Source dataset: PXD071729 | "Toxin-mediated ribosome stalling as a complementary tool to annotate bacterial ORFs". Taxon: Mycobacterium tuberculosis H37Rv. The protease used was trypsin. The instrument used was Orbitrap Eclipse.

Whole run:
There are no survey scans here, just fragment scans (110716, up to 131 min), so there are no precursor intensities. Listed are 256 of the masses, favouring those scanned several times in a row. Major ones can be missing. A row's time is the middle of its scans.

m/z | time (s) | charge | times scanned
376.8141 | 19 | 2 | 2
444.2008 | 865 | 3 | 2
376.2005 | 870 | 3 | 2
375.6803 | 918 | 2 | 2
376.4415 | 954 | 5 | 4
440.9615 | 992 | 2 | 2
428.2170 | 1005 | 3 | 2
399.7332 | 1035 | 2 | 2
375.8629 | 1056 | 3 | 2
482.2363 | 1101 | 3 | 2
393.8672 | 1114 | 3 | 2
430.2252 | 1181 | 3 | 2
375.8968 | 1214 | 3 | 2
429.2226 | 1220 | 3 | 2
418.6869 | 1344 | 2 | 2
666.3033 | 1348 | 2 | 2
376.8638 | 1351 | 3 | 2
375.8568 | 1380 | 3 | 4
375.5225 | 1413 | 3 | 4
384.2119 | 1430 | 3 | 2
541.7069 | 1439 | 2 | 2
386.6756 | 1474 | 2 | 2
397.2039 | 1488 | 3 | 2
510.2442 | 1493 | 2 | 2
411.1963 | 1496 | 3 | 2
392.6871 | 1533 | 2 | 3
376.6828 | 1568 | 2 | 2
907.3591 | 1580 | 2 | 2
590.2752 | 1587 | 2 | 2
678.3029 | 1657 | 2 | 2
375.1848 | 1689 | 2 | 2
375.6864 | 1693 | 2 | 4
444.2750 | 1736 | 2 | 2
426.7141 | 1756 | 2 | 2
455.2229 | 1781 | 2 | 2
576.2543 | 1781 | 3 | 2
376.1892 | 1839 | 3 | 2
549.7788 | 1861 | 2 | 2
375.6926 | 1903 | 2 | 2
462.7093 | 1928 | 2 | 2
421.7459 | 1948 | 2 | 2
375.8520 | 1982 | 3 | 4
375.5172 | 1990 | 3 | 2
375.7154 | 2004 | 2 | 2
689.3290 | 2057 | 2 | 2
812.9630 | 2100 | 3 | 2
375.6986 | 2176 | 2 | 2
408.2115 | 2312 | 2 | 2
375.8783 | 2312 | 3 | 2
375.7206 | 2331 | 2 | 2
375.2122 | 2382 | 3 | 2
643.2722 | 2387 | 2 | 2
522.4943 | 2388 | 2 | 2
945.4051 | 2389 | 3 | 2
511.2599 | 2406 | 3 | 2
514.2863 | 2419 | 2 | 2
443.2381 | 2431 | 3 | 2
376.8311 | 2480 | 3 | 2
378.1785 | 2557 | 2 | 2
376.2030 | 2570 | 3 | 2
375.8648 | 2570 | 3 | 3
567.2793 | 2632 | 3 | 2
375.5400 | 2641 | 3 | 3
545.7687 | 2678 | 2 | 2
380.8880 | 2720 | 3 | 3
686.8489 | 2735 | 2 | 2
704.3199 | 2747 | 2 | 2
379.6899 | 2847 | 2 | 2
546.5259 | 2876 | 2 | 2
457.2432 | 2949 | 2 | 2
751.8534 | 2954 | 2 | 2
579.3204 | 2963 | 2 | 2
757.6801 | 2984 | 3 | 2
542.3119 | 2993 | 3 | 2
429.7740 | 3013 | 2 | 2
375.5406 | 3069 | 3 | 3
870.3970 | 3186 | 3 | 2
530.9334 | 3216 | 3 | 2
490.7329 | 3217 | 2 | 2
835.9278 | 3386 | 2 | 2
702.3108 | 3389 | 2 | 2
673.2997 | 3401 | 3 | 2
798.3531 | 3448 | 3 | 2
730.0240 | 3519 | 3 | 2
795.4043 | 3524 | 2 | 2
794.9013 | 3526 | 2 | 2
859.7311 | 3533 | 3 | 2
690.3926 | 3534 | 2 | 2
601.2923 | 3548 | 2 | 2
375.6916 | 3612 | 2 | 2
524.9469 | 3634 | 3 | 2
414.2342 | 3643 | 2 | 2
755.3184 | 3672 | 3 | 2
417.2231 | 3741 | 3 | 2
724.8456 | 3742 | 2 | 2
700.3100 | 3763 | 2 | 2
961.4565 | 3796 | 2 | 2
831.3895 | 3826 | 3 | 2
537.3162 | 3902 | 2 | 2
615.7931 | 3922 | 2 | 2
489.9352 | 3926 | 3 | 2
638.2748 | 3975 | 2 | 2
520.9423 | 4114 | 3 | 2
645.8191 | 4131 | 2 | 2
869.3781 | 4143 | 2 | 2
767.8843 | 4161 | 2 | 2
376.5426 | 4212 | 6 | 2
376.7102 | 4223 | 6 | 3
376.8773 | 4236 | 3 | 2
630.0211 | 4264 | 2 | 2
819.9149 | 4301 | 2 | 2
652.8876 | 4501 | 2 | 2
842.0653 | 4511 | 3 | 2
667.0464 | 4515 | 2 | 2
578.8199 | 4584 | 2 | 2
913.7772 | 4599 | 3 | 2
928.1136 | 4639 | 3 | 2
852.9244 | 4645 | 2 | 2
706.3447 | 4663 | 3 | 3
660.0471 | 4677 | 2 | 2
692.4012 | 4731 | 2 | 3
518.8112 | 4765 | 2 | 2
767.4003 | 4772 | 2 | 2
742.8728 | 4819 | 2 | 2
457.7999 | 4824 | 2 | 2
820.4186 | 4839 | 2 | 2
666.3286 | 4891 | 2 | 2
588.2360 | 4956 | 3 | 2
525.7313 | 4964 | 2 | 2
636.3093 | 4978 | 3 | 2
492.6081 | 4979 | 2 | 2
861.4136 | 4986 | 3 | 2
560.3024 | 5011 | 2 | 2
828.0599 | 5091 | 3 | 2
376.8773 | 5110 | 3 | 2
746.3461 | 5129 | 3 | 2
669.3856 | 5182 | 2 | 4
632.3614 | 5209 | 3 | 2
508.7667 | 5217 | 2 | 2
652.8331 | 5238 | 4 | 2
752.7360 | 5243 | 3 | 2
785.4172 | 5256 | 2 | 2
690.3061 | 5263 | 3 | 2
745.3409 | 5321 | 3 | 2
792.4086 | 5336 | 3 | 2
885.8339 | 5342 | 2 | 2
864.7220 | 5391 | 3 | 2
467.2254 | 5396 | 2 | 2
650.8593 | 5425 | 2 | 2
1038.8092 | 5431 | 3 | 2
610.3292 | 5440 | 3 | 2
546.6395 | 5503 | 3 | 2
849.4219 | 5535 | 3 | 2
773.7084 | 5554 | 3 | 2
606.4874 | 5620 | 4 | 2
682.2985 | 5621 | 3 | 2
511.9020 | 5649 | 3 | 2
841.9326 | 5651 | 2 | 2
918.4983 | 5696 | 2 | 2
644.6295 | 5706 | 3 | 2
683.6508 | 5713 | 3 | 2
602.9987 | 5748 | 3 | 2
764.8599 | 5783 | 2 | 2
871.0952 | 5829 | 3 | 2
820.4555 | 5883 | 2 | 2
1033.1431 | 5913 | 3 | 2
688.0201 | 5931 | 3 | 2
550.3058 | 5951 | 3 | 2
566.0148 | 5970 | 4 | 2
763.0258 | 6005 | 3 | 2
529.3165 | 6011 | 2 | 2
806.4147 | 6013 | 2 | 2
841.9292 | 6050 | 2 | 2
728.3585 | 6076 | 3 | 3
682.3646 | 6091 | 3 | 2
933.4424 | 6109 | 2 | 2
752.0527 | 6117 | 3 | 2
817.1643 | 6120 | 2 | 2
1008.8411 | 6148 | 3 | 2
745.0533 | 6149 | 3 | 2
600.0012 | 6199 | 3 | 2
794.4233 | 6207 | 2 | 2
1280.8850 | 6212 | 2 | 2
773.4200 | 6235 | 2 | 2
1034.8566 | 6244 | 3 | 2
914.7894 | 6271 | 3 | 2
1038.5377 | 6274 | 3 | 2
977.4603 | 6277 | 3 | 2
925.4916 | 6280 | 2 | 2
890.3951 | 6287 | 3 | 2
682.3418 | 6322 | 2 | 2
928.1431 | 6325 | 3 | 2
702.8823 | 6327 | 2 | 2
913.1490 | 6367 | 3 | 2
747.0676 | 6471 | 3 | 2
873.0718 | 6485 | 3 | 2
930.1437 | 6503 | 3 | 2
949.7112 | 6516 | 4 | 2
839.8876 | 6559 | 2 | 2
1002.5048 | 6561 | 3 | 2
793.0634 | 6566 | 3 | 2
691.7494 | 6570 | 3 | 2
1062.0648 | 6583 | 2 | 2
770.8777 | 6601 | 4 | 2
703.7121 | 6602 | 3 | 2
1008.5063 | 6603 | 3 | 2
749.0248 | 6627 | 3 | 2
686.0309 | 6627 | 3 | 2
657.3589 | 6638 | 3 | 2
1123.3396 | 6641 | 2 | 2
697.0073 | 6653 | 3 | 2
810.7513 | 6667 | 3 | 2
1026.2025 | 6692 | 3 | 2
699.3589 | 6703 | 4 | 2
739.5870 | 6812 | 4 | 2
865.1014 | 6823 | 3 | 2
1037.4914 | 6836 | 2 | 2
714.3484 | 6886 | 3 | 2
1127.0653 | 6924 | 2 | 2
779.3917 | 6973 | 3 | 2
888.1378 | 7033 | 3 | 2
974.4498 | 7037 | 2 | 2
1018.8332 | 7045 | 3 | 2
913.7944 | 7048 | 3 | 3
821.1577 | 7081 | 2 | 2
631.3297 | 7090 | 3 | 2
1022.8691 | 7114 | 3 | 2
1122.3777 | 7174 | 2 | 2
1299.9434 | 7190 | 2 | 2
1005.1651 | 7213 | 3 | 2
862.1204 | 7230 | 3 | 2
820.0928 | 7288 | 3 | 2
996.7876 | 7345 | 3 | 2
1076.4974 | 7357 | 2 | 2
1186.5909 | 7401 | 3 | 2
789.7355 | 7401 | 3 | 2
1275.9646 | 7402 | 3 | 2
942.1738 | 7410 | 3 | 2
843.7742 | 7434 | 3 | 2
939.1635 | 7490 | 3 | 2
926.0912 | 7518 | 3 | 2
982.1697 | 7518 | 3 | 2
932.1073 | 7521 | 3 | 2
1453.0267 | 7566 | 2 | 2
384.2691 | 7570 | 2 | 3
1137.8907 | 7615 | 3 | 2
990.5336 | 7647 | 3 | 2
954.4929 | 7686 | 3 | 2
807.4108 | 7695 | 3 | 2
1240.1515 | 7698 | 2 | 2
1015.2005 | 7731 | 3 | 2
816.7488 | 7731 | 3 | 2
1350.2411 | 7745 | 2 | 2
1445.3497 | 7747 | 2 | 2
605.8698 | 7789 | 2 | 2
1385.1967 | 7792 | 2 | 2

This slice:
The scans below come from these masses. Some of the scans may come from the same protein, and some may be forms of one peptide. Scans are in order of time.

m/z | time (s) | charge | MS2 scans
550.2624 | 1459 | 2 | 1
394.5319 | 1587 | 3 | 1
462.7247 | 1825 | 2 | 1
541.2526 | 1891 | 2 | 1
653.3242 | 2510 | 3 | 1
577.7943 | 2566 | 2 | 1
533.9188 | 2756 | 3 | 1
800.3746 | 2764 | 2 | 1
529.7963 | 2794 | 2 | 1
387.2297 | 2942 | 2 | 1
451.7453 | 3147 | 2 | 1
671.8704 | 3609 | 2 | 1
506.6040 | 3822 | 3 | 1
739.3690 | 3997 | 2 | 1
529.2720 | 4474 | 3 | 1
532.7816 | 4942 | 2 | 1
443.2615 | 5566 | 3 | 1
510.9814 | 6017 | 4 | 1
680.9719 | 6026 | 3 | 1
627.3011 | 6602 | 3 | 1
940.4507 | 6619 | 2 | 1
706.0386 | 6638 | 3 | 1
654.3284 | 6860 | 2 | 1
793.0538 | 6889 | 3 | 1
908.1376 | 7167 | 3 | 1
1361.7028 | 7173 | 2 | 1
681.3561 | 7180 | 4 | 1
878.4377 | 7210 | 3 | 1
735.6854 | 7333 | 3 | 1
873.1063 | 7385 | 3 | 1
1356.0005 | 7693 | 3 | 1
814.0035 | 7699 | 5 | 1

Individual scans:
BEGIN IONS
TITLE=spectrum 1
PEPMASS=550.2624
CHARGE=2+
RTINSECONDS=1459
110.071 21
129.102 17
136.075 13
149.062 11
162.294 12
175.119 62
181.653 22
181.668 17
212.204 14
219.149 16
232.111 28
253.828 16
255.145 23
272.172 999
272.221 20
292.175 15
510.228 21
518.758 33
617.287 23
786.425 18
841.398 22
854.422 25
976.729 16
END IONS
Hits: no confident match

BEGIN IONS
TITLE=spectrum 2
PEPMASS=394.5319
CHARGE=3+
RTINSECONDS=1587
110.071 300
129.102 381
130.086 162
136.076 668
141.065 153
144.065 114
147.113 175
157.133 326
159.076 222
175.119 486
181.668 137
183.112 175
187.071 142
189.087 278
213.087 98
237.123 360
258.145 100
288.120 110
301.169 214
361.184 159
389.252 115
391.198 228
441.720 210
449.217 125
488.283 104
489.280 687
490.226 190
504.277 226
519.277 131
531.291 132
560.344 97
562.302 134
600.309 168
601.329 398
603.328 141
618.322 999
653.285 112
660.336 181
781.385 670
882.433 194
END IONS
Hits:
* LADTYEGREK [0.99]
Source protein: Polyribonucleotide nucleotidyltransferase (pnp, P9WI57)
Ions assigned:
129.102,y1-18
130.086,y1-17
136.076,Imm-Y
147.113,y1
157.133,a2
159.076,AD-28 internal
187.071,AD internal
258.145,y2-18
288.120,ADT internal
391.198,y6^2
441.720,y7^2
489.280,y4
490.226,y8-18^2
600.309,y5-18
618.322,y5
781.385,y6
882.433,y7

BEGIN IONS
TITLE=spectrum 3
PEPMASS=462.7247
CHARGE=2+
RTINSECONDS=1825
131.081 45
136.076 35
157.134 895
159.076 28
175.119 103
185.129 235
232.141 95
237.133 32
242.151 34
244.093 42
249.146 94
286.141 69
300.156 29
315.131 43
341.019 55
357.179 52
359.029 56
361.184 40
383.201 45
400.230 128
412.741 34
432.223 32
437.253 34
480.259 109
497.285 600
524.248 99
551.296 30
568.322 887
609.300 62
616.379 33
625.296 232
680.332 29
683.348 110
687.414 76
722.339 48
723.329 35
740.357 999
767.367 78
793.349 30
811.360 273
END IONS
Relative to scan 2, this peptide measures about 257.14 Da lighter. Moved by the same mass: that scan's y4 to 232.141 (y2 here), y5 to 361.184 (y3 here), y6 to 524.248 (y4 here), y7 to 625.296 (y5 here).
Hits:
* LADTYEGR [0.99]
Source protein: Polyribonucleotide nucleotidyltransferase (pnp, P9WI57)
Ions assigned:
136.076,Imm-Y
157.134,a2
175.119,y1
185.129,b2
232.141,y2
300.156,b3
361.184,y3
524.248,y4
625.296,y5
793.349,y7-18
811.360,y7
Further peaks fit a co-eluting peptide: ALGDAPPQR/2 at m/z 462.75, with b3 242.151, b4 357.179, y3 400.230, y4 497.285, y5 568.322, y6 683.348

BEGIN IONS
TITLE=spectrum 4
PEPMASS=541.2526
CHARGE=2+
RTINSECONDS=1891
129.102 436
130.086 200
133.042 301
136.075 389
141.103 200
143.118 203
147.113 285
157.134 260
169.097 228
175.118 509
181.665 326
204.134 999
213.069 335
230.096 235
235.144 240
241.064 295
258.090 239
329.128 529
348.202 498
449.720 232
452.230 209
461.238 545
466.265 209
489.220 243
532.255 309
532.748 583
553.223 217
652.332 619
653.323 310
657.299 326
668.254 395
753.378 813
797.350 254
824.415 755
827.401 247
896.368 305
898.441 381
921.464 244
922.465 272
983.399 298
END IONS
Hits:
* C[Carbamidomethyl]PATGEYVGK [0.99]
Source protein: Probable aldehyde dehydrogenase (Rv0223c, I6X8S7)
Ions assigned:
129.102,y1-18
130.086,y1-17
133.042,a1
136.075,Imm-Y
141.103,PA-28 internal
147.113,y1
169.097,PA internal
204.134,y2
230.096,a2
258.090,b2
329.128,b3
452.230,y9-18^2
461.238,y9^2
466.265,y4
652.332,y6
753.378,y7
824.415,y8
921.464,y9
922.465,y9+i

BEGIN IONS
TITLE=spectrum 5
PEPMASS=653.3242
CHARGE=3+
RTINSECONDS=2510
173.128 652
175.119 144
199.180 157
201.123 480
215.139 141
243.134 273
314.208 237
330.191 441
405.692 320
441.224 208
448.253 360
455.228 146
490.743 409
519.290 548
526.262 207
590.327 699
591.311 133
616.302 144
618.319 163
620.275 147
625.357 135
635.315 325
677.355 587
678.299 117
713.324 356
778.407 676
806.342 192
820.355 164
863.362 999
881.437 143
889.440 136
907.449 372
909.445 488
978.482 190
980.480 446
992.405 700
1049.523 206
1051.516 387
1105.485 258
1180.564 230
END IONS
Hits:
* SENRPEPVAAETSAATTAR [0.99]
Source protein: UPF0749 protein Rv1825 (Rv1825, P9WFG3)
Ions assigned:
175.119,y1
405.692,b7^2
448.253,y4
455.228,b8^2
490.743,b9^2
519.290,y5
526.262,b10^2
590.327,y6
677.355,y7
713.324,b6
778.407,y8
889.440,y9-18
907.449,y9
909.445,b8
978.482,y10
980.480,b9
1049.523,y11
1051.516,b10
1180.564,b11

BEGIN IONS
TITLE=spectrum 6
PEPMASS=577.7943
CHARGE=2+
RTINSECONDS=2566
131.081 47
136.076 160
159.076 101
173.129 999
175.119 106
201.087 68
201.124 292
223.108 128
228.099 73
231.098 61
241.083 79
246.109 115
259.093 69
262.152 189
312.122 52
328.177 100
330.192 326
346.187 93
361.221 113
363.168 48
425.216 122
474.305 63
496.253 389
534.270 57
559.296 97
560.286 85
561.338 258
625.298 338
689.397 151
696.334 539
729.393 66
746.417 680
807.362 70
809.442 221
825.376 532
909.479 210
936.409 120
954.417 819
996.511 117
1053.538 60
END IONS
Hits:
* TGSYGQSIVSR [0.99]
Source protein: Probable aldehyde dehydrogenase (Rv0223c, I6X8S7)
Ions assigned:
131.081,a2
136.076,Imm-Y
159.076,b2
175.119,y1
228.099,b3-18
246.109,b3
262.152,y2
361.221,y3
474.305,y4
561.338,y5
689.397,y6
729.393,y7-17
746.417,y7
909.479,y8
996.511,y9
1053.538,y10
Further peaks fit a co-eluting peptide: SLEEAEAYSR/2 at m/z 577.77, with b2 201.124, y3 425.216, y4 496.253, y5 625.298, y6 696.334, y7 825.376, y8 954.417

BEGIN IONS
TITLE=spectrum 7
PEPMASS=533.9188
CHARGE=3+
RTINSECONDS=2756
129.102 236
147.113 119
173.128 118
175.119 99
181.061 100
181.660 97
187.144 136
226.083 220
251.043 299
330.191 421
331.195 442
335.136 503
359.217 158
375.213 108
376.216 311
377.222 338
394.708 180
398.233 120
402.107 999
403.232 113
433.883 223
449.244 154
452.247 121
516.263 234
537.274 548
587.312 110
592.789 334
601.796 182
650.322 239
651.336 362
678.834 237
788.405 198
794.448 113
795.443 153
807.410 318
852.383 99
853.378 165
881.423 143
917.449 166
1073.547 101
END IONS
Hits:
* ENGPEGVEHFTQQK [0.99]
Source protein: Probable aldehyde dehydrogenase (Rv0223c, I6X8S7)
Ions assigned:
129.102,y1-18
147.113,y1
226.083,b2-18
394.708,y6^2
403.232,y3
433.883,y11^3
537.274,y9^2
592.789,y10-18^2
601.796,y10^2
650.322,y11^2
678.834,y12^2
788.405,y6
917.449,y7
1073.547,y9

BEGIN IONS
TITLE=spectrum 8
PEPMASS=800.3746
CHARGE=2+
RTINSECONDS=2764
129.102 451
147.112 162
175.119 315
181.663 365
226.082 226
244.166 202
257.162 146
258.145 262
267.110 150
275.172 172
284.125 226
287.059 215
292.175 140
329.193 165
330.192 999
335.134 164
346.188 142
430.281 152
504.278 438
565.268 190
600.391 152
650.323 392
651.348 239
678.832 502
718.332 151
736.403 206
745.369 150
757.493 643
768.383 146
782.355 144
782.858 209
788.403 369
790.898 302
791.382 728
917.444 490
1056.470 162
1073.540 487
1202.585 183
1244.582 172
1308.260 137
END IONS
Same neutral mass as scan 7, in a different charge state and at about the same time. Recurring here: scan 7's y1, y6, y7, y9, y11^2 and y12^2.
Hits:
* ENGPEGVEHFTQQK [0.99]
Source protein: Probable aldehyde dehydrogenase (Rv0223c, I6X8S7)
Ions assigned:
129.102,y1-18
147.112,y1
226.082,b2-18
257.162,y2-18
258.145,y2-17
267.110,EH internal
275.172,y2
284.125,GPE internal
504.278,y4
650.323,y11^2
651.348,y5
678.832,y12^2
788.403,y6
917.444,y7
1073.540,y9
1202.585,y10

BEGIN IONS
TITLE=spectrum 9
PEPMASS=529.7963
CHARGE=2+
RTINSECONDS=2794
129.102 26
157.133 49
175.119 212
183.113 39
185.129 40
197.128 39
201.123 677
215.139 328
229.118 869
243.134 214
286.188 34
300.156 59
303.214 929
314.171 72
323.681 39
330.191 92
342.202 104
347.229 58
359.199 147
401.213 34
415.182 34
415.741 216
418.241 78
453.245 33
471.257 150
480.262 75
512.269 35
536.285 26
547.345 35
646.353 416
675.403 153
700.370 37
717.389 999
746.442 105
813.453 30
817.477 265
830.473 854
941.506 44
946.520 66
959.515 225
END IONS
Hits:
* VEIADIDKR [0.99]
Source protein: Polyribonucleotide nucleotidyltransferase (pnp, P9WI57)
Ions assigned:
157.133,IA-28 internal
175.119,y1
185.129,IA internal
201.123,a2
229.118,b2
286.188,y2-17
300.156,IAD internal
303.214,y2
323.681,y5^2
342.202,b3
359.199,y6^2
401.213,y3-17
415.182,ADID internal
415.741,y7^2
418.241,y3
471.257,y8-18^2
480.262,y8^2
646.353,y5
717.389,y6
813.453,y7-17
830.473,y7
941.506,y8-18
959.515,y8
Further peaks fit a co-eluting peptide: LEAAGATVTVK/2 at m/z 530.31, with b2 243.134, b3 314.171, y3 347.229, y5 547.345, y7 675.403, y8 746.442, y9 817.477, y10 946.520

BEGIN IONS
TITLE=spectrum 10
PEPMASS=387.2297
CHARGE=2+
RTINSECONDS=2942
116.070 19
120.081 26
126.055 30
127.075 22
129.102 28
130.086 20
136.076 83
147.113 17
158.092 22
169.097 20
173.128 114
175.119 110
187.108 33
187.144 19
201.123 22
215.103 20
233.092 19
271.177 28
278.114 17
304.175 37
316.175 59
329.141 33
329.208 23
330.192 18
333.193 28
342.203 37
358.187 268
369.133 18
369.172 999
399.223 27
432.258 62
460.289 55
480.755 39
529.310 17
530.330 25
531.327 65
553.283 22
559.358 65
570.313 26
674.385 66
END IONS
Hits:
* VDVTALR [0.95]
Source protein: UPF0749 protein Rv1825 (Rv1825, P9WFG3)
Ions assigned:
158.092,y1-17
175.119,y1
187.108,a2
215.103,b2
271.177,y2-17
460.289,y4
559.358,y5
674.385,y6

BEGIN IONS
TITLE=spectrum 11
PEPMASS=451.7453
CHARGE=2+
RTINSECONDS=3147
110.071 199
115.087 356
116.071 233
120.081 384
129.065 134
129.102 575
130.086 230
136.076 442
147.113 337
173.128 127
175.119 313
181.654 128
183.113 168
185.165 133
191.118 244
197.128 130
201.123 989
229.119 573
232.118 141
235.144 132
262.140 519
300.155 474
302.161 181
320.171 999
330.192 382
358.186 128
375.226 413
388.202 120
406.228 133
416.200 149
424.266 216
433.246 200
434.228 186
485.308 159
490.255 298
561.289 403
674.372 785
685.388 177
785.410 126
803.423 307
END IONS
Relative to scan 9, this peptide measures about 156.10 Da lighter. Recurring here: that scan's b2. Moved by the same mass: scan 9's y2 to 147.113 (y1 here), y3 to 262.140 (y2 here), y5 to 490.255 (y4 here), y6 to 561.289 (y5 here), y7 to 674.372 (y6 here).
Hits:
* VEIADIDK [0.99]
Source protein: Polyribonucleotide nucleotidyltransferase (pnp, P9WI57)
Ions assigned:
129.102,y1-18
130.086,y1-17
147.113,y1
201.123,a2
229.119,b2
262.140,y2
300.155,IAD internal
375.226,y3
490.255,y4
561.289,y5
674.372,y6
785.410,y7-18
803.423,y7

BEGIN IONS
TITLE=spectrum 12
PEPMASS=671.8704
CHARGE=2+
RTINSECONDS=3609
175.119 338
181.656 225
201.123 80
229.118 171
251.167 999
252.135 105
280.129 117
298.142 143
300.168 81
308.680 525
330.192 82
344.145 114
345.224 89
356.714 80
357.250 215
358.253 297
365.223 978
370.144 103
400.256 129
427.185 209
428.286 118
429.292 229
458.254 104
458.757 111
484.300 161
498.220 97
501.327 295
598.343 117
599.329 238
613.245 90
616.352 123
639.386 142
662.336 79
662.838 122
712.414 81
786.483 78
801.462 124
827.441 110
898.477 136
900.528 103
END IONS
Hits:
* VEDVVNVGDKLR [0.90]
Source protein: Polyribonucleotide nucleotidyltransferase (pnp, P9WI57)
Ions assigned:
175.119,y1
201.123,a2
229.118,b2
344.145,b3
801.462,y7
900.528,y8

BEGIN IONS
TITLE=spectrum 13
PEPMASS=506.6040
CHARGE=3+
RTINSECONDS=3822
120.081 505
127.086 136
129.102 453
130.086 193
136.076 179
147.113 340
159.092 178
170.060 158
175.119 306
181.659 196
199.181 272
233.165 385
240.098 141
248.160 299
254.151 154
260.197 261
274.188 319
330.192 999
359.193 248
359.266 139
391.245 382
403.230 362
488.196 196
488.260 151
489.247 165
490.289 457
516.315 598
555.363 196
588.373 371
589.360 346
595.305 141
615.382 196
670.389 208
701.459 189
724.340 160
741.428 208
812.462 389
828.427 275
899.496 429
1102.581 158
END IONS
Hits:
* WTKPSTSDVIEVR [0.99]
Source protein: Probable aldehyde dehydrogenase (Rv0223c, I6X8S7)
Ions assigned:
159.092,Imm-W
175.119,y1
274.188,y2
403.230,y3
516.315,y4
615.382,y5
1102.581,y10

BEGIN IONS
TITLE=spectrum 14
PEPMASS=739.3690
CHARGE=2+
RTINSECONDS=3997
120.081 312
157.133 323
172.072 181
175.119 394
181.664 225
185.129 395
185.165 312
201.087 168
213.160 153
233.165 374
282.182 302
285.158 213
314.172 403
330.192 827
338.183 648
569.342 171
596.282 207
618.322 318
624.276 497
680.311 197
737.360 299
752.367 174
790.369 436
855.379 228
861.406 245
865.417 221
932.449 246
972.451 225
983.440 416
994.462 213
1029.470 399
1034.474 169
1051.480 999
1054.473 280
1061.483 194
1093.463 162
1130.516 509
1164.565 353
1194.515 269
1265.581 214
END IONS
Hits:
* IAELGEQIGNDYR [0.99]
Source protein: Hypoxanthine-guanine phosphoribosyltransferase (hpt, P9WHQ9)
Ions assigned:
157.133,a2
175.119,y1
185.129,b2
285.158,IGN internal
314.172,b3
338.183,y2
624.276,y5
737.360,y6
865.417,y7
994.462,y8
1051.480,y9
1164.565,y10

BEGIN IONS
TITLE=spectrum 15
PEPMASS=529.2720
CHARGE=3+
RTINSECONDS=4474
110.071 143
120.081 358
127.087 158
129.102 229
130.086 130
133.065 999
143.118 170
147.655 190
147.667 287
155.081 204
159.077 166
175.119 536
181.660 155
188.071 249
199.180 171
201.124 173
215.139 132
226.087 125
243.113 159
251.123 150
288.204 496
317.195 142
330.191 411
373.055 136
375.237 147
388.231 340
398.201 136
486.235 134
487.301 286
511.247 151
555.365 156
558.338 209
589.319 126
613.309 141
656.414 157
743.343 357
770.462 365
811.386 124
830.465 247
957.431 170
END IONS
Hits:
* VPM[Oxidation]AAAADVDAAVAAAR [0.99]
Source protein: Probable aldehyde dehydrogenase (Rv0223c, I6X8S7)
Ions assigned:
175.119,y1
317.195,y3
388.231,y4
486.235,b5
487.301,y5
558.338,y6
613.309,y14-17^2
743.343,b8
957.431,b10

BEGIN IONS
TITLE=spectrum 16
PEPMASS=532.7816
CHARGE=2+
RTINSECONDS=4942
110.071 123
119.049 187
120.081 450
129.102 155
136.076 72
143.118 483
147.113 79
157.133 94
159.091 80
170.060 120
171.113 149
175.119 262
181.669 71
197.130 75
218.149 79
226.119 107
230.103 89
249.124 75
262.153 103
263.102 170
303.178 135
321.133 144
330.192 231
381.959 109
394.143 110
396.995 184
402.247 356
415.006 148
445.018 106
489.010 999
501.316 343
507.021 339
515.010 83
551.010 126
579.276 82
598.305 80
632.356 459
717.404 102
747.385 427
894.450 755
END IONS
Hits:
* AVFDMVVAGR [0.99]
Source protein: Polyribonucleotide nucleotidyltransferase (pnp, P9WI57)
Ions assigned:
120.081,Imm-F
143.118,a2
171.113,b2
175.119,y1
263.102,FD internal
303.178,y3
394.143,FDM internal
402.247,y4
501.316,y5
632.356,y6
747.385,y7
894.450,y8

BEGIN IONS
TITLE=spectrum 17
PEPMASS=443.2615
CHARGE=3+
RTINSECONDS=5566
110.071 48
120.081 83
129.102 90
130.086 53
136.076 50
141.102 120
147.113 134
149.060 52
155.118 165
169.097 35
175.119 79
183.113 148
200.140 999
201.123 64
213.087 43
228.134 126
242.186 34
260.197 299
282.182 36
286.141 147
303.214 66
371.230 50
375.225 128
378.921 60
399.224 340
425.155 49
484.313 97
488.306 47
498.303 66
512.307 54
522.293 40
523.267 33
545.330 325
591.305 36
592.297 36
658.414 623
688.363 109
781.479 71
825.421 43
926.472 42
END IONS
Compared with scan 9, this peptide measures about 269.18 Da heavier. Recurring here: that scan's y1 and y2. Moved by the same mass: that scan's b2 to 498.303 (b4 here).
Hits:
* LRVEIADIDKR [0.90]
Source protein: Polyribonucleotide nucleotidyltransferase (pnp, P9WI57)
Ions assigned:
175.119,y1
303.214,y2
399.224,b7^2
498.303,b4

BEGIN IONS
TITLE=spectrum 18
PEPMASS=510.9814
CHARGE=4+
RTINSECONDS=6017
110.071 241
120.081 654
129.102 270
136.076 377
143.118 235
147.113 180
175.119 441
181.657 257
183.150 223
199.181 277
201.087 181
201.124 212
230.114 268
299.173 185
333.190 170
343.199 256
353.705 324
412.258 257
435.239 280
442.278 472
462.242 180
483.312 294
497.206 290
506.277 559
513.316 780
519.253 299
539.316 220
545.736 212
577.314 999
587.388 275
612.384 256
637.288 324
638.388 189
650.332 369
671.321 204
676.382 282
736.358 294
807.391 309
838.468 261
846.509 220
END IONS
Hits:
* YMHHYNFPPFSTGETGR [0.90]
Source protein: Polyribonucleotide nucleotidyltransferase (pnp, P9WI57)
Ions assigned:
110.071,Imm-H
120.081,Imm-F
136.076,Imm-Y
175.119,y1
333.190,y3
497.206,b7^2
519.253,y5
545.736,b8^2

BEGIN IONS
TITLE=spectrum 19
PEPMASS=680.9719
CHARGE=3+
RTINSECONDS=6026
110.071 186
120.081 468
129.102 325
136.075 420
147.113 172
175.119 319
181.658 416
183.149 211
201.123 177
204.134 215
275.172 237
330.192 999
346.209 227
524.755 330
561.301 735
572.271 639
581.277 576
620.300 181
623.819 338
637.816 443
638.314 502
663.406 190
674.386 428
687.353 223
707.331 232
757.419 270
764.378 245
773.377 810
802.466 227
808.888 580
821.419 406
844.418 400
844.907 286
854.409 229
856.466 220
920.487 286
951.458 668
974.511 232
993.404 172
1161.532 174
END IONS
Hits:
* YMHHYNFPPFSTGETGR [0.90]
Source protein: Polyribonucleotide nucleotidyltransferase (pnp, P9WI57)
Ions assigned:
110.071,Imm-H
120.081,Imm-F
136.075,Imm-Y
175.119,y1
524.755,y10^2
620.300,y6
707.331,y7
951.458,y9
993.404,b7
Further peaks fit a co-eluting peptide: INHVHTGGNSSGIVDGAALVM[Oxidation]IGSAAAGK/4 at m/z 680.85, with y1 147.113, y2 204.134, y3 275.172, y4 346.209, y7 561.301, y8 674.386, y9 821.419, y10 920.487, b12 1161.532

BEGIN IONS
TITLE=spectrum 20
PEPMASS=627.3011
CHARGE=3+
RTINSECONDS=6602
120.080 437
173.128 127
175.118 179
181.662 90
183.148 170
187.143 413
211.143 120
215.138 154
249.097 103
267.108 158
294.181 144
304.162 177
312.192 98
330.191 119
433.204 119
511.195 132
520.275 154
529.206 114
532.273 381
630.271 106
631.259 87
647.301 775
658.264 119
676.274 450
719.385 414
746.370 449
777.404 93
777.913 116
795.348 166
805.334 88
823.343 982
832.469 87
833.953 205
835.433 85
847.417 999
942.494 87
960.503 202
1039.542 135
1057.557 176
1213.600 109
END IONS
Hits:
* EHFDFFPLTVDVEER [0.99]
Source protein: Polyribonucleotide nucleotidyltransferase (pnp, P9WI57)
Ions assigned:
120.080,Imm-F
175.118,y1
183.148,PL-28 internal
187.143,LT-28 internal
211.143,PL internal
215.138,LT internal
249.097,b2-18
267.108,b2
294.181,PLT-18 internal
304.162,y2
312.192,PLT internal
433.204,y3
511.195,b4-18
520.275,y9-18^2
529.206,b4
532.273,y4
630.271,y5-17
647.301,y5
658.264,b5-18
676.274,b5
746.370,y6
795.348,a6
805.334,b6-18
823.343,b6
847.417,y7
942.494,y8-18
960.503,y8
1039.542,y9-18
1057.557,y9

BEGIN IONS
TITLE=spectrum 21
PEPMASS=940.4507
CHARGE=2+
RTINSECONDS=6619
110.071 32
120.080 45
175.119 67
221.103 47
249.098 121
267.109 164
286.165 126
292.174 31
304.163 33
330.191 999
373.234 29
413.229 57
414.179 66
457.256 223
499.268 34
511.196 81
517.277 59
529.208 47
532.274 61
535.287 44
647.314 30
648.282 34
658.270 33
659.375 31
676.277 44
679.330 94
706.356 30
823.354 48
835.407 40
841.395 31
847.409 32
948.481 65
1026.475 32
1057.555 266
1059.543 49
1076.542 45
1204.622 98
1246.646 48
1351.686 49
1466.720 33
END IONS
Same neutral mass as scan 20, in a different charge state and at about the same time. The peaks in common include that scan's b4, b5, b6, y1, y2, y4, y7 and y9.
Hits:
* EHFDFFPLTVDVEER [0.99]
Source protein: Polyribonucleotide nucleotidyltransferase (pnp, P9WI57)
Ions assigned:
110.071,Imm-H
120.080,Imm-F
175.119,y1
249.098,b2-18
267.109,b2
304.163,y2
414.179,b3
511.196,b4-18
529.208,b4
532.274,y4
648.282,a5
658.270,b5-18
676.277,b5
823.354,b6
847.409,y7
1057.555,y9
1204.622,y10
1351.686,y11
1466.720,y12

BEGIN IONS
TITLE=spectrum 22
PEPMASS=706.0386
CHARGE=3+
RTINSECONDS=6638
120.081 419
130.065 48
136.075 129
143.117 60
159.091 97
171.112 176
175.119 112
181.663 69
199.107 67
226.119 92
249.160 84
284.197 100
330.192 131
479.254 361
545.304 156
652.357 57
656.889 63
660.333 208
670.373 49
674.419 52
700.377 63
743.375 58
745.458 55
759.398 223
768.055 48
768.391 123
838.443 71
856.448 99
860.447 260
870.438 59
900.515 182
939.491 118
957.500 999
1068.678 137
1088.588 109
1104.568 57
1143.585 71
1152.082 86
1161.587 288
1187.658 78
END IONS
Hits:
* VALIDGTWVGFPTVDQIER [0.99]
Source protein: Polyribonucleotide nucleotidyltransferase (pnp, P9WI57)
Ions assigned:
120.081,Imm-F
143.117,a2
159.091,Imm-W
171.112,b2
175.119,y1
199.107,PT internal
284.197,b3
479.254,y8^2
545.304,y4
660.333,y5
670.373,b7
759.398,y6
838.443,b8-18
856.448,b8
860.447,y7
939.491,y8-18
957.500,y8
1104.568,y9
1143.585,y10-18
1161.587,y10

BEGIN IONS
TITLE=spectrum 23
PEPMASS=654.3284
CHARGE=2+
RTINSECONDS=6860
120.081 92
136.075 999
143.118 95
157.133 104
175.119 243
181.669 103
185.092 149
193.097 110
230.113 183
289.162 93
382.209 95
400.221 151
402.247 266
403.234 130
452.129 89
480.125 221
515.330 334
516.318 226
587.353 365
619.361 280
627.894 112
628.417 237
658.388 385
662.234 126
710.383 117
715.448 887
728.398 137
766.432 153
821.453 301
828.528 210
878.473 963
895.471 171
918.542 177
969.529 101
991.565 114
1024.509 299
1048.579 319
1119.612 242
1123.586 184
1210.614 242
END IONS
Hits:
* PSVEEFPYAIR [0.90]
Source protein: Polyribonucleotide nucleotidyltransferase (pnp, P9WI57)
Ions assigned:
120.081,Imm-F
136.075,Imm-Y
175.119,y1
185.092,b2
619.361,y5
766.432,y6
895.471,y7
1024.509,y8
1123.586,y9
1210.614,y10

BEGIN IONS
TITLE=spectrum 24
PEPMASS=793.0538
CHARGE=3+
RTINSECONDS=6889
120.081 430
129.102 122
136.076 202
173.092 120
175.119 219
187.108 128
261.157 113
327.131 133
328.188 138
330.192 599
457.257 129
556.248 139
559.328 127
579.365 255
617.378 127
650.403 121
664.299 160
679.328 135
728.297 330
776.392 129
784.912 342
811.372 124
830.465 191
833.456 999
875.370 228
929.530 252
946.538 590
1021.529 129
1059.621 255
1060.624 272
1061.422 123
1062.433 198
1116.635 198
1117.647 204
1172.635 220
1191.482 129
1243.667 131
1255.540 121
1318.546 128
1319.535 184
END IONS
Hits:
* RFVTLTDILGAEDAFGDM[Oxidation]DFK [0.90]
Source protein: Polyribonucleotide nucleotidyltransferase (pnp, P9WI57)
Ions assigned:
120.081,Imm-F
129.102,y1-18
327.131,y5-18^2
556.248,y4
617.378,b5
664.299,y6-64
728.297,y6
833.456,b7
875.370,y7
946.538,b8
1059.621,b9
1060.624,b9+i
1061.422,y9
1116.635,b10
1117.647,b10+i
1318.546,y12

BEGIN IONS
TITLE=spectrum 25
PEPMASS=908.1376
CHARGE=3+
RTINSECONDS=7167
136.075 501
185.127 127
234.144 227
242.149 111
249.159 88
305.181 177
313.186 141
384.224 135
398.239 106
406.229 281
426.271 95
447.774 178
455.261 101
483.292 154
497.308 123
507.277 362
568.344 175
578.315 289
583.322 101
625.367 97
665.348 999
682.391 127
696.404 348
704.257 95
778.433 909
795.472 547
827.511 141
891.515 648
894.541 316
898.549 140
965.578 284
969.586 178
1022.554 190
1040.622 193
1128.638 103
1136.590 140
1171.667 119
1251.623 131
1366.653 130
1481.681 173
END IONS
Hits:
* LALQAAGAVVAYLDDDNMLLSATTASK [0.99]
Source protein: Polyribonucleotide nucleotidyltransferase (pnp, P9WI57)
Ions assigned:
136.075,Imm-Y
185.127,b2
234.144,y2
242.149,LQ internal
305.181,y3
313.186,ALQ internal
384.224,ALQA internal
406.229,y4
426.271,b4
497.308,b5
507.277,y5
568.344,b6
578.315,y6
625.367,b7
665.348,y7
696.404,b8
778.433,y8
795.472,b9
891.515,y9
894.541,b10
965.578,b11
1022.554,y10
1128.638,b12
1136.590,y11
1251.623,y12
1366.653,y13
1481.681,y14

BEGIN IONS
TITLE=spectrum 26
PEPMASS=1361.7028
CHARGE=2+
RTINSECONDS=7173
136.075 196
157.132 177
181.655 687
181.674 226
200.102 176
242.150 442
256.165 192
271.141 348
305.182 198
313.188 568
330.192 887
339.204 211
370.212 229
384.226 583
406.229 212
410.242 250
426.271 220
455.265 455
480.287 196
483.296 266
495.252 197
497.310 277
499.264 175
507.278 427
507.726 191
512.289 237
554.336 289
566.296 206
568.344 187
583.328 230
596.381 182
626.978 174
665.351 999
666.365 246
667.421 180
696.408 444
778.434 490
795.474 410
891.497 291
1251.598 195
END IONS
Same neutral mass as scan 25, at another charge and at about the same time. The peaks in common include that scan's b6, b8, b9, y3, y4, y5, y7 and y8.
Hits:
* LALQAAGAVVAYLDDDNMLLSATTASK [0.90]
Source protein: Polyribonucleotide nucleotidyltransferase (pnp, P9WI57)
Ions assigned:
136.075,Imm-Y
157.132,a2
200.102,AAG internal
271.141,QAA internal
305.182,y3
313.188,ALQ internal
384.226,ALQA internal
406.229,y4
426.271,b4
480.287,b5-17
497.310,b5
507.278,y5
568.344,b6
665.351,y7
696.408,b8
778.434,y8
795.474,b9

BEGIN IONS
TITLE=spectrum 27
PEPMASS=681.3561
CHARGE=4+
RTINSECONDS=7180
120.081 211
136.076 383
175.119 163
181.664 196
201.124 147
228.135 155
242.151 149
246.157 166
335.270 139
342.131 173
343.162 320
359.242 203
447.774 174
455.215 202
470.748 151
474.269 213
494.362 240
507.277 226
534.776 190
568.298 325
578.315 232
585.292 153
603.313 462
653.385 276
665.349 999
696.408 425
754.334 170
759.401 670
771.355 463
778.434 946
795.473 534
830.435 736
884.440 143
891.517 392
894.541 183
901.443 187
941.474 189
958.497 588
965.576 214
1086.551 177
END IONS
The same neutral mass as scan 26, at another charge and at about the same time. Shared peaks include that scan's b8, b9, y5, y7 and y8.
Hits:
* LALQAAGAVVAYLDDDNMLLSATTASK [0.90]
Source protein: Polyribonucleotide nucleotidyltransferase (pnp, P9WI57)
Ions assigned:
136.076,Imm-Y
228.135,GAV internal
507.277,y5
578.315,y6
665.349,y7
696.408,b8
778.434,y8
795.473,b9
891.517,y9
894.541,b10
965.576,b11

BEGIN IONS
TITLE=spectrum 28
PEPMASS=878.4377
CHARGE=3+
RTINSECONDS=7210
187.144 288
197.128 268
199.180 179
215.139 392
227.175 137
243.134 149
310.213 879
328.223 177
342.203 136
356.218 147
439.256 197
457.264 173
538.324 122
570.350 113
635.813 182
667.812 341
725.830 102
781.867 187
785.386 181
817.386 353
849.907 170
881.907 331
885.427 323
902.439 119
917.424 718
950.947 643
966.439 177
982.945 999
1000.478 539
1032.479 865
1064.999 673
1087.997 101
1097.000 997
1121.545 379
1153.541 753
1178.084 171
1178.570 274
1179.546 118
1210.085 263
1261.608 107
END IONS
Hits:
* LTILEVMAEAIDRPDEM[Oxidation]SPYAPR [0.99]
Source protein: Polyribonucleotide nucleotidyltransferase (pnp, P9WI57)
Ions assigned:
187.144,a2
197.128,b2-18
199.180,IL-28 internal
215.139,b2
227.175,IL internal
243.134,LE internal
310.213,b3-18
328.223,b3
342.203,LEV internal
356.218,ILE internal
457.264,TILE internal
570.350,b5
635.813,y11-64^2
667.812,y11^2
781.867,y13^2
785.386,y14-64^2
817.386,y14^2
849.907,y15-64^2
881.907,y15^2
885.427,y16-64^2
902.439,y8-64
917.424,y16^2
950.947,y17-64^2
966.439,y8
982.945,y17^2
1000.478,y18-64^2
1032.479,y18^2
1064.999,y19-64^2
1087.997,y19-18^2
1097.000,y19^2
1121.545,y20-64^2
1153.541,y20^2
1178.084,y21-64^2
1210.085,y21^2

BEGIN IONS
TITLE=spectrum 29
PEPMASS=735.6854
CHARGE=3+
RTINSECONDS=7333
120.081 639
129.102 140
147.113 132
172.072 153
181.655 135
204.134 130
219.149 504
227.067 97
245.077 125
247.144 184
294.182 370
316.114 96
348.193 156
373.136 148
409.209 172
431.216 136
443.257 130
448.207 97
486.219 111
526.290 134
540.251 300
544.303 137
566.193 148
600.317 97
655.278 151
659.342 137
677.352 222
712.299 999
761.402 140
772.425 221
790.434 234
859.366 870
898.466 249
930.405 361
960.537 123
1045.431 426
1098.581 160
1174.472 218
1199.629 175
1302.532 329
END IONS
Hits:
* FVTLTDILGAEDAFGDMDFK [0.99]
Source protein: Polyribonucleotide nucleotidyltransferase (pnp, P9WI57)
Ions assigned:
120.081,Imm-F
129.102,y1-18
147.113,y1
219.149,a2
227.067,ED-18 internal
245.077,ED internal
247.144,b2
294.182,y2
316.114,AED internal
348.193,b3
373.136,GAED internal
409.209,y3
431.216,TLTD internal
540.251,y4
655.278,y5
659.342,b6-18
677.352,b6
712.299,y6
772.425,b7-18
790.434,b7
859.366,y7
930.405,y8
960.537,b9
1045.431,y9
1174.472,y10
1302.532,y12

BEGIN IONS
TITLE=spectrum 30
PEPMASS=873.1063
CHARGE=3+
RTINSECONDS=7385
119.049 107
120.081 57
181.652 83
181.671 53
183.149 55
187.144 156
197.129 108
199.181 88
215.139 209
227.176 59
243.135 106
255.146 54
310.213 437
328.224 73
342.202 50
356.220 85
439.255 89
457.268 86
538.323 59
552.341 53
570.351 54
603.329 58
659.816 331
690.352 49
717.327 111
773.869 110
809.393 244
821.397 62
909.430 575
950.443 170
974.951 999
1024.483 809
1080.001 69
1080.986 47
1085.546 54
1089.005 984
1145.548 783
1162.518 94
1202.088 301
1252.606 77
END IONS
Relative to scan 28, this peptide measures about 15.99 Da lighter. Shared peaks include that scan's b2, b3 and b5. Moved by the same mass, divided by the ion's charge: scan 28's y8 to 950.443, y11^2 to 659.816, y13^2 to 773.869, y14^2 to 809.393, y16^2 to 909.430.
Hits:
* LTILEVMAEAIDRPDEMSPYAPR [0.99]
Source protein: Polyribonucleotide nucleotidyltransferase (pnp, P9WI57)
Ions assigned:
187.144,a2
197.129,b2-18
199.181,IL-28 internal
215.139,b2
227.176,IL internal
243.135,LE internal
255.146,y2-17
310.213,b3-18
328.224,b3
342.202,LEV internal
356.220,ILE internal
457.268,TILE internal
552.341,b5-18
570.351,b5
603.329,y5
659.816,y11^2
690.352,y6
717.327,y12^2
773.869,y13^2
809.393,y14^2
821.397,y7
909.430,y16^2
950.443,y8
974.951,y17^2
1024.483,y18^2
1080.001,y19-18^2
1089.005,y19^2
1145.548,y20^2
1162.518,y10
1202.088,y21^2
1252.606,y22^2

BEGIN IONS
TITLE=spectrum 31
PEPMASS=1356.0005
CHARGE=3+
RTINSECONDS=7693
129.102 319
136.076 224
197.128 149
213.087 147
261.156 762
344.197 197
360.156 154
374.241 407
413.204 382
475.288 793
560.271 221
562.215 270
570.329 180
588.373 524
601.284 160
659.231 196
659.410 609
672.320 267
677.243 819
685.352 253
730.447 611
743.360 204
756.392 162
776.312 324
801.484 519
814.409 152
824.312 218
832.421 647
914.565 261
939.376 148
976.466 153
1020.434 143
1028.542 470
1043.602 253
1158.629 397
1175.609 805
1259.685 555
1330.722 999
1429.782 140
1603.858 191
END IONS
Hits:
* SGKPTVDFPVFPDYGEDVYYSVSSVATDELAAALTIGGK [0.99]
Source protein: Polyribonucleotide nucleotidyltransferase (pnp, P9WI57)
Ions assigned:
129.102,y1-18
136.076,Imm-Y
197.128,PV internal
213.087,PD internal
261.156,y3
344.197,FPV internal
360.156,DFP internal
374.241,y4
413.204,PTVD internal
475.288,y5
560.271,PTVDF internal
562.215,PDYGE internal
570.329,b6
588.373,y6
659.410,y7
677.243,PDYGED internal
685.352,b7
730.447,y8
801.484,y9
814.409,b8-18
832.421,b8
914.565,y10
1028.542,b10
1043.602,y11
1158.629,y12
1175.609,b11
1259.685,y13
1330.722,y14
1429.782,y15
1603.858,y17

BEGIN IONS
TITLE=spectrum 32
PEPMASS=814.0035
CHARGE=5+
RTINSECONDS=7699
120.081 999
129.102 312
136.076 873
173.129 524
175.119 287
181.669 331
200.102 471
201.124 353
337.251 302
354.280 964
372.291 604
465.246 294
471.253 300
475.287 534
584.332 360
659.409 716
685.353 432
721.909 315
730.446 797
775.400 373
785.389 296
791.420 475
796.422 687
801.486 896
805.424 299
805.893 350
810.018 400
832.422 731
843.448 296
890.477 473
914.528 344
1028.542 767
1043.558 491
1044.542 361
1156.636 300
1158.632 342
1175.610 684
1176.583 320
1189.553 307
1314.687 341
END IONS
Same neutral mass as scan 31, at another charge and at about the same time. Recurring here: scan 31's b8, b10, b11, y5, y7, y8, y9 and y12.
Hits:
* SGKPTVDFPVFPDYGEDVYYSVSSVATDELAAALTIGGK [0.90]
Source protein: Polyribonucleotide nucleotidyltransferase (pnp, P9WI57)
Ions assigned:
120.081,Imm-F
129.102,y1-18
136.076,Imm-Y
173.129,TV-28 internal
201.124,TV internal
465.246,b9^2
471.253,b5
475.287,y5
659.409,y7
685.353,b7
730.446,y8
801.486,y9
832.422,b8
843.448,y18-17^2
1028.542,b10
1158.632,y12
1175.610,b11

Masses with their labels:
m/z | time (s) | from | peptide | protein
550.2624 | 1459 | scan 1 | unknown | -
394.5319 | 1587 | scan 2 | LADTYEGREK | pnp
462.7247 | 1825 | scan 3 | LADTYEGR | pnp
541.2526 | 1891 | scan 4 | C[Carbamidomethyl]PATGEYVGK | Probable aldehyde dehydrogenase (I6X8S7)
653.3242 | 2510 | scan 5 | SENRPEPVAAETSAATTAR | Rv1825
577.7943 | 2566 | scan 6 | TGSYGQSIVSR | Probable aldehyde dehydrogenase (I6X8S7)
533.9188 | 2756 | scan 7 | ENGPEGVEHFTQQK | Probable aldehyde dehydrogenase (I6X8S7)
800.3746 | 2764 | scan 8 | ENGPEGVEHFTQQK | Probable aldehyde dehydrogenase (I6X8S7)
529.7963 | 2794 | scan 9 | VEIADIDKR | pnp
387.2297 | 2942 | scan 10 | VDVTALR | Rv1825
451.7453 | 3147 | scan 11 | VEIADIDK | pnp
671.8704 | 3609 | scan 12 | VEDVVNVGDKLR | pnp
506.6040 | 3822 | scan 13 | WTKPSTSDVIEVR | Probable aldehyde dehydrogenase (I6X8S7)
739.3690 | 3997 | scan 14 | IAELGEQIGNDYR | hpt
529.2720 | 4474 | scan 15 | VPM[Oxidation]AAAADVDAAVAAAR | Probable aldehyde dehydrogenase (I6X8S7)
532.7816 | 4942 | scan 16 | AVFDMVVAGR | pnp
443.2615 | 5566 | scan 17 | LRVEIADIDKR | pnp
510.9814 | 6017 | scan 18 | YMHHYNFPPFSTGETGR | pnp
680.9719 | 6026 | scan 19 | YMHHYNFPPFSTGETGR | pnp
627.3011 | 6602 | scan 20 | EHFDFFPLTVDVEER | pnp
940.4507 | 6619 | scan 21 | EHFDFFPLTVDVEER | pnp
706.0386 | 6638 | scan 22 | VALIDGTWVGFPTVDQIER | pnp
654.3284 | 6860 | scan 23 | PSVEEFPYAIR | pnp
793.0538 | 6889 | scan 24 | RFVTLTDILGAEDAFGDM[Oxidation]DFK | pnp
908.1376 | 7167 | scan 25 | LALQAAGAVVAYLDDDNMLLSATTASK | pnp
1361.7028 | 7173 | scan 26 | LALQAAGAVVAYLDDDNMLLSATTASK | pnp
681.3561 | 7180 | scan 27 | LALQAAGAVVAYLDDDNMLLSATTASK | pnp
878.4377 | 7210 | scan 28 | LTILEVMAEAIDRPDEM[Oxidation]SPYAPR | pnp
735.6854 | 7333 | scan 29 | FVTLTDILGAEDAFGDMDFK | pnp
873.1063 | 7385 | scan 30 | LTILEVMAEAIDRPDEMSPYAPR | pnp
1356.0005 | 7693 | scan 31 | SGKPTVDFPVFPDYGEDVYYSVSSVATDELAAALTIGGK | pnp
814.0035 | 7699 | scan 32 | SGKPTVDFPVFPDYGEDVYYSVSSVATDELAAALTIGGK | pnp

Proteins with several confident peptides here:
- Scans 2, 3, 9, 11, 12, 16, 17, 18, 19, 20, 21, 22, 23, 24, 25, 26, 27, 28, 29, 30, 31 and 32: 16 peptides of Polyribonucleotide nucleotidyltransferase (pnp, P9WI57). These scans cover residues 34-60, 64-78, 166-194, 257-295, 313-322, 407-423, 447-457, 517-537, 574-596 and 707-727 of its 752 residues.
- Scans 4, 6, 7, 8, 13 and 15: 5 peptides of Probable aldehyde dehydrogenase (Rv0223c, I6X8S7). These scans cover residues 17-56, 134-144 and 463-476 of its 487 residues.
- Scans 5 and 10: 2 peptides of UPF0749 protein Rv1825 (Rv1825, P9WFG3). These scans cover residues 2-20 and 274-280 of its 292 residues.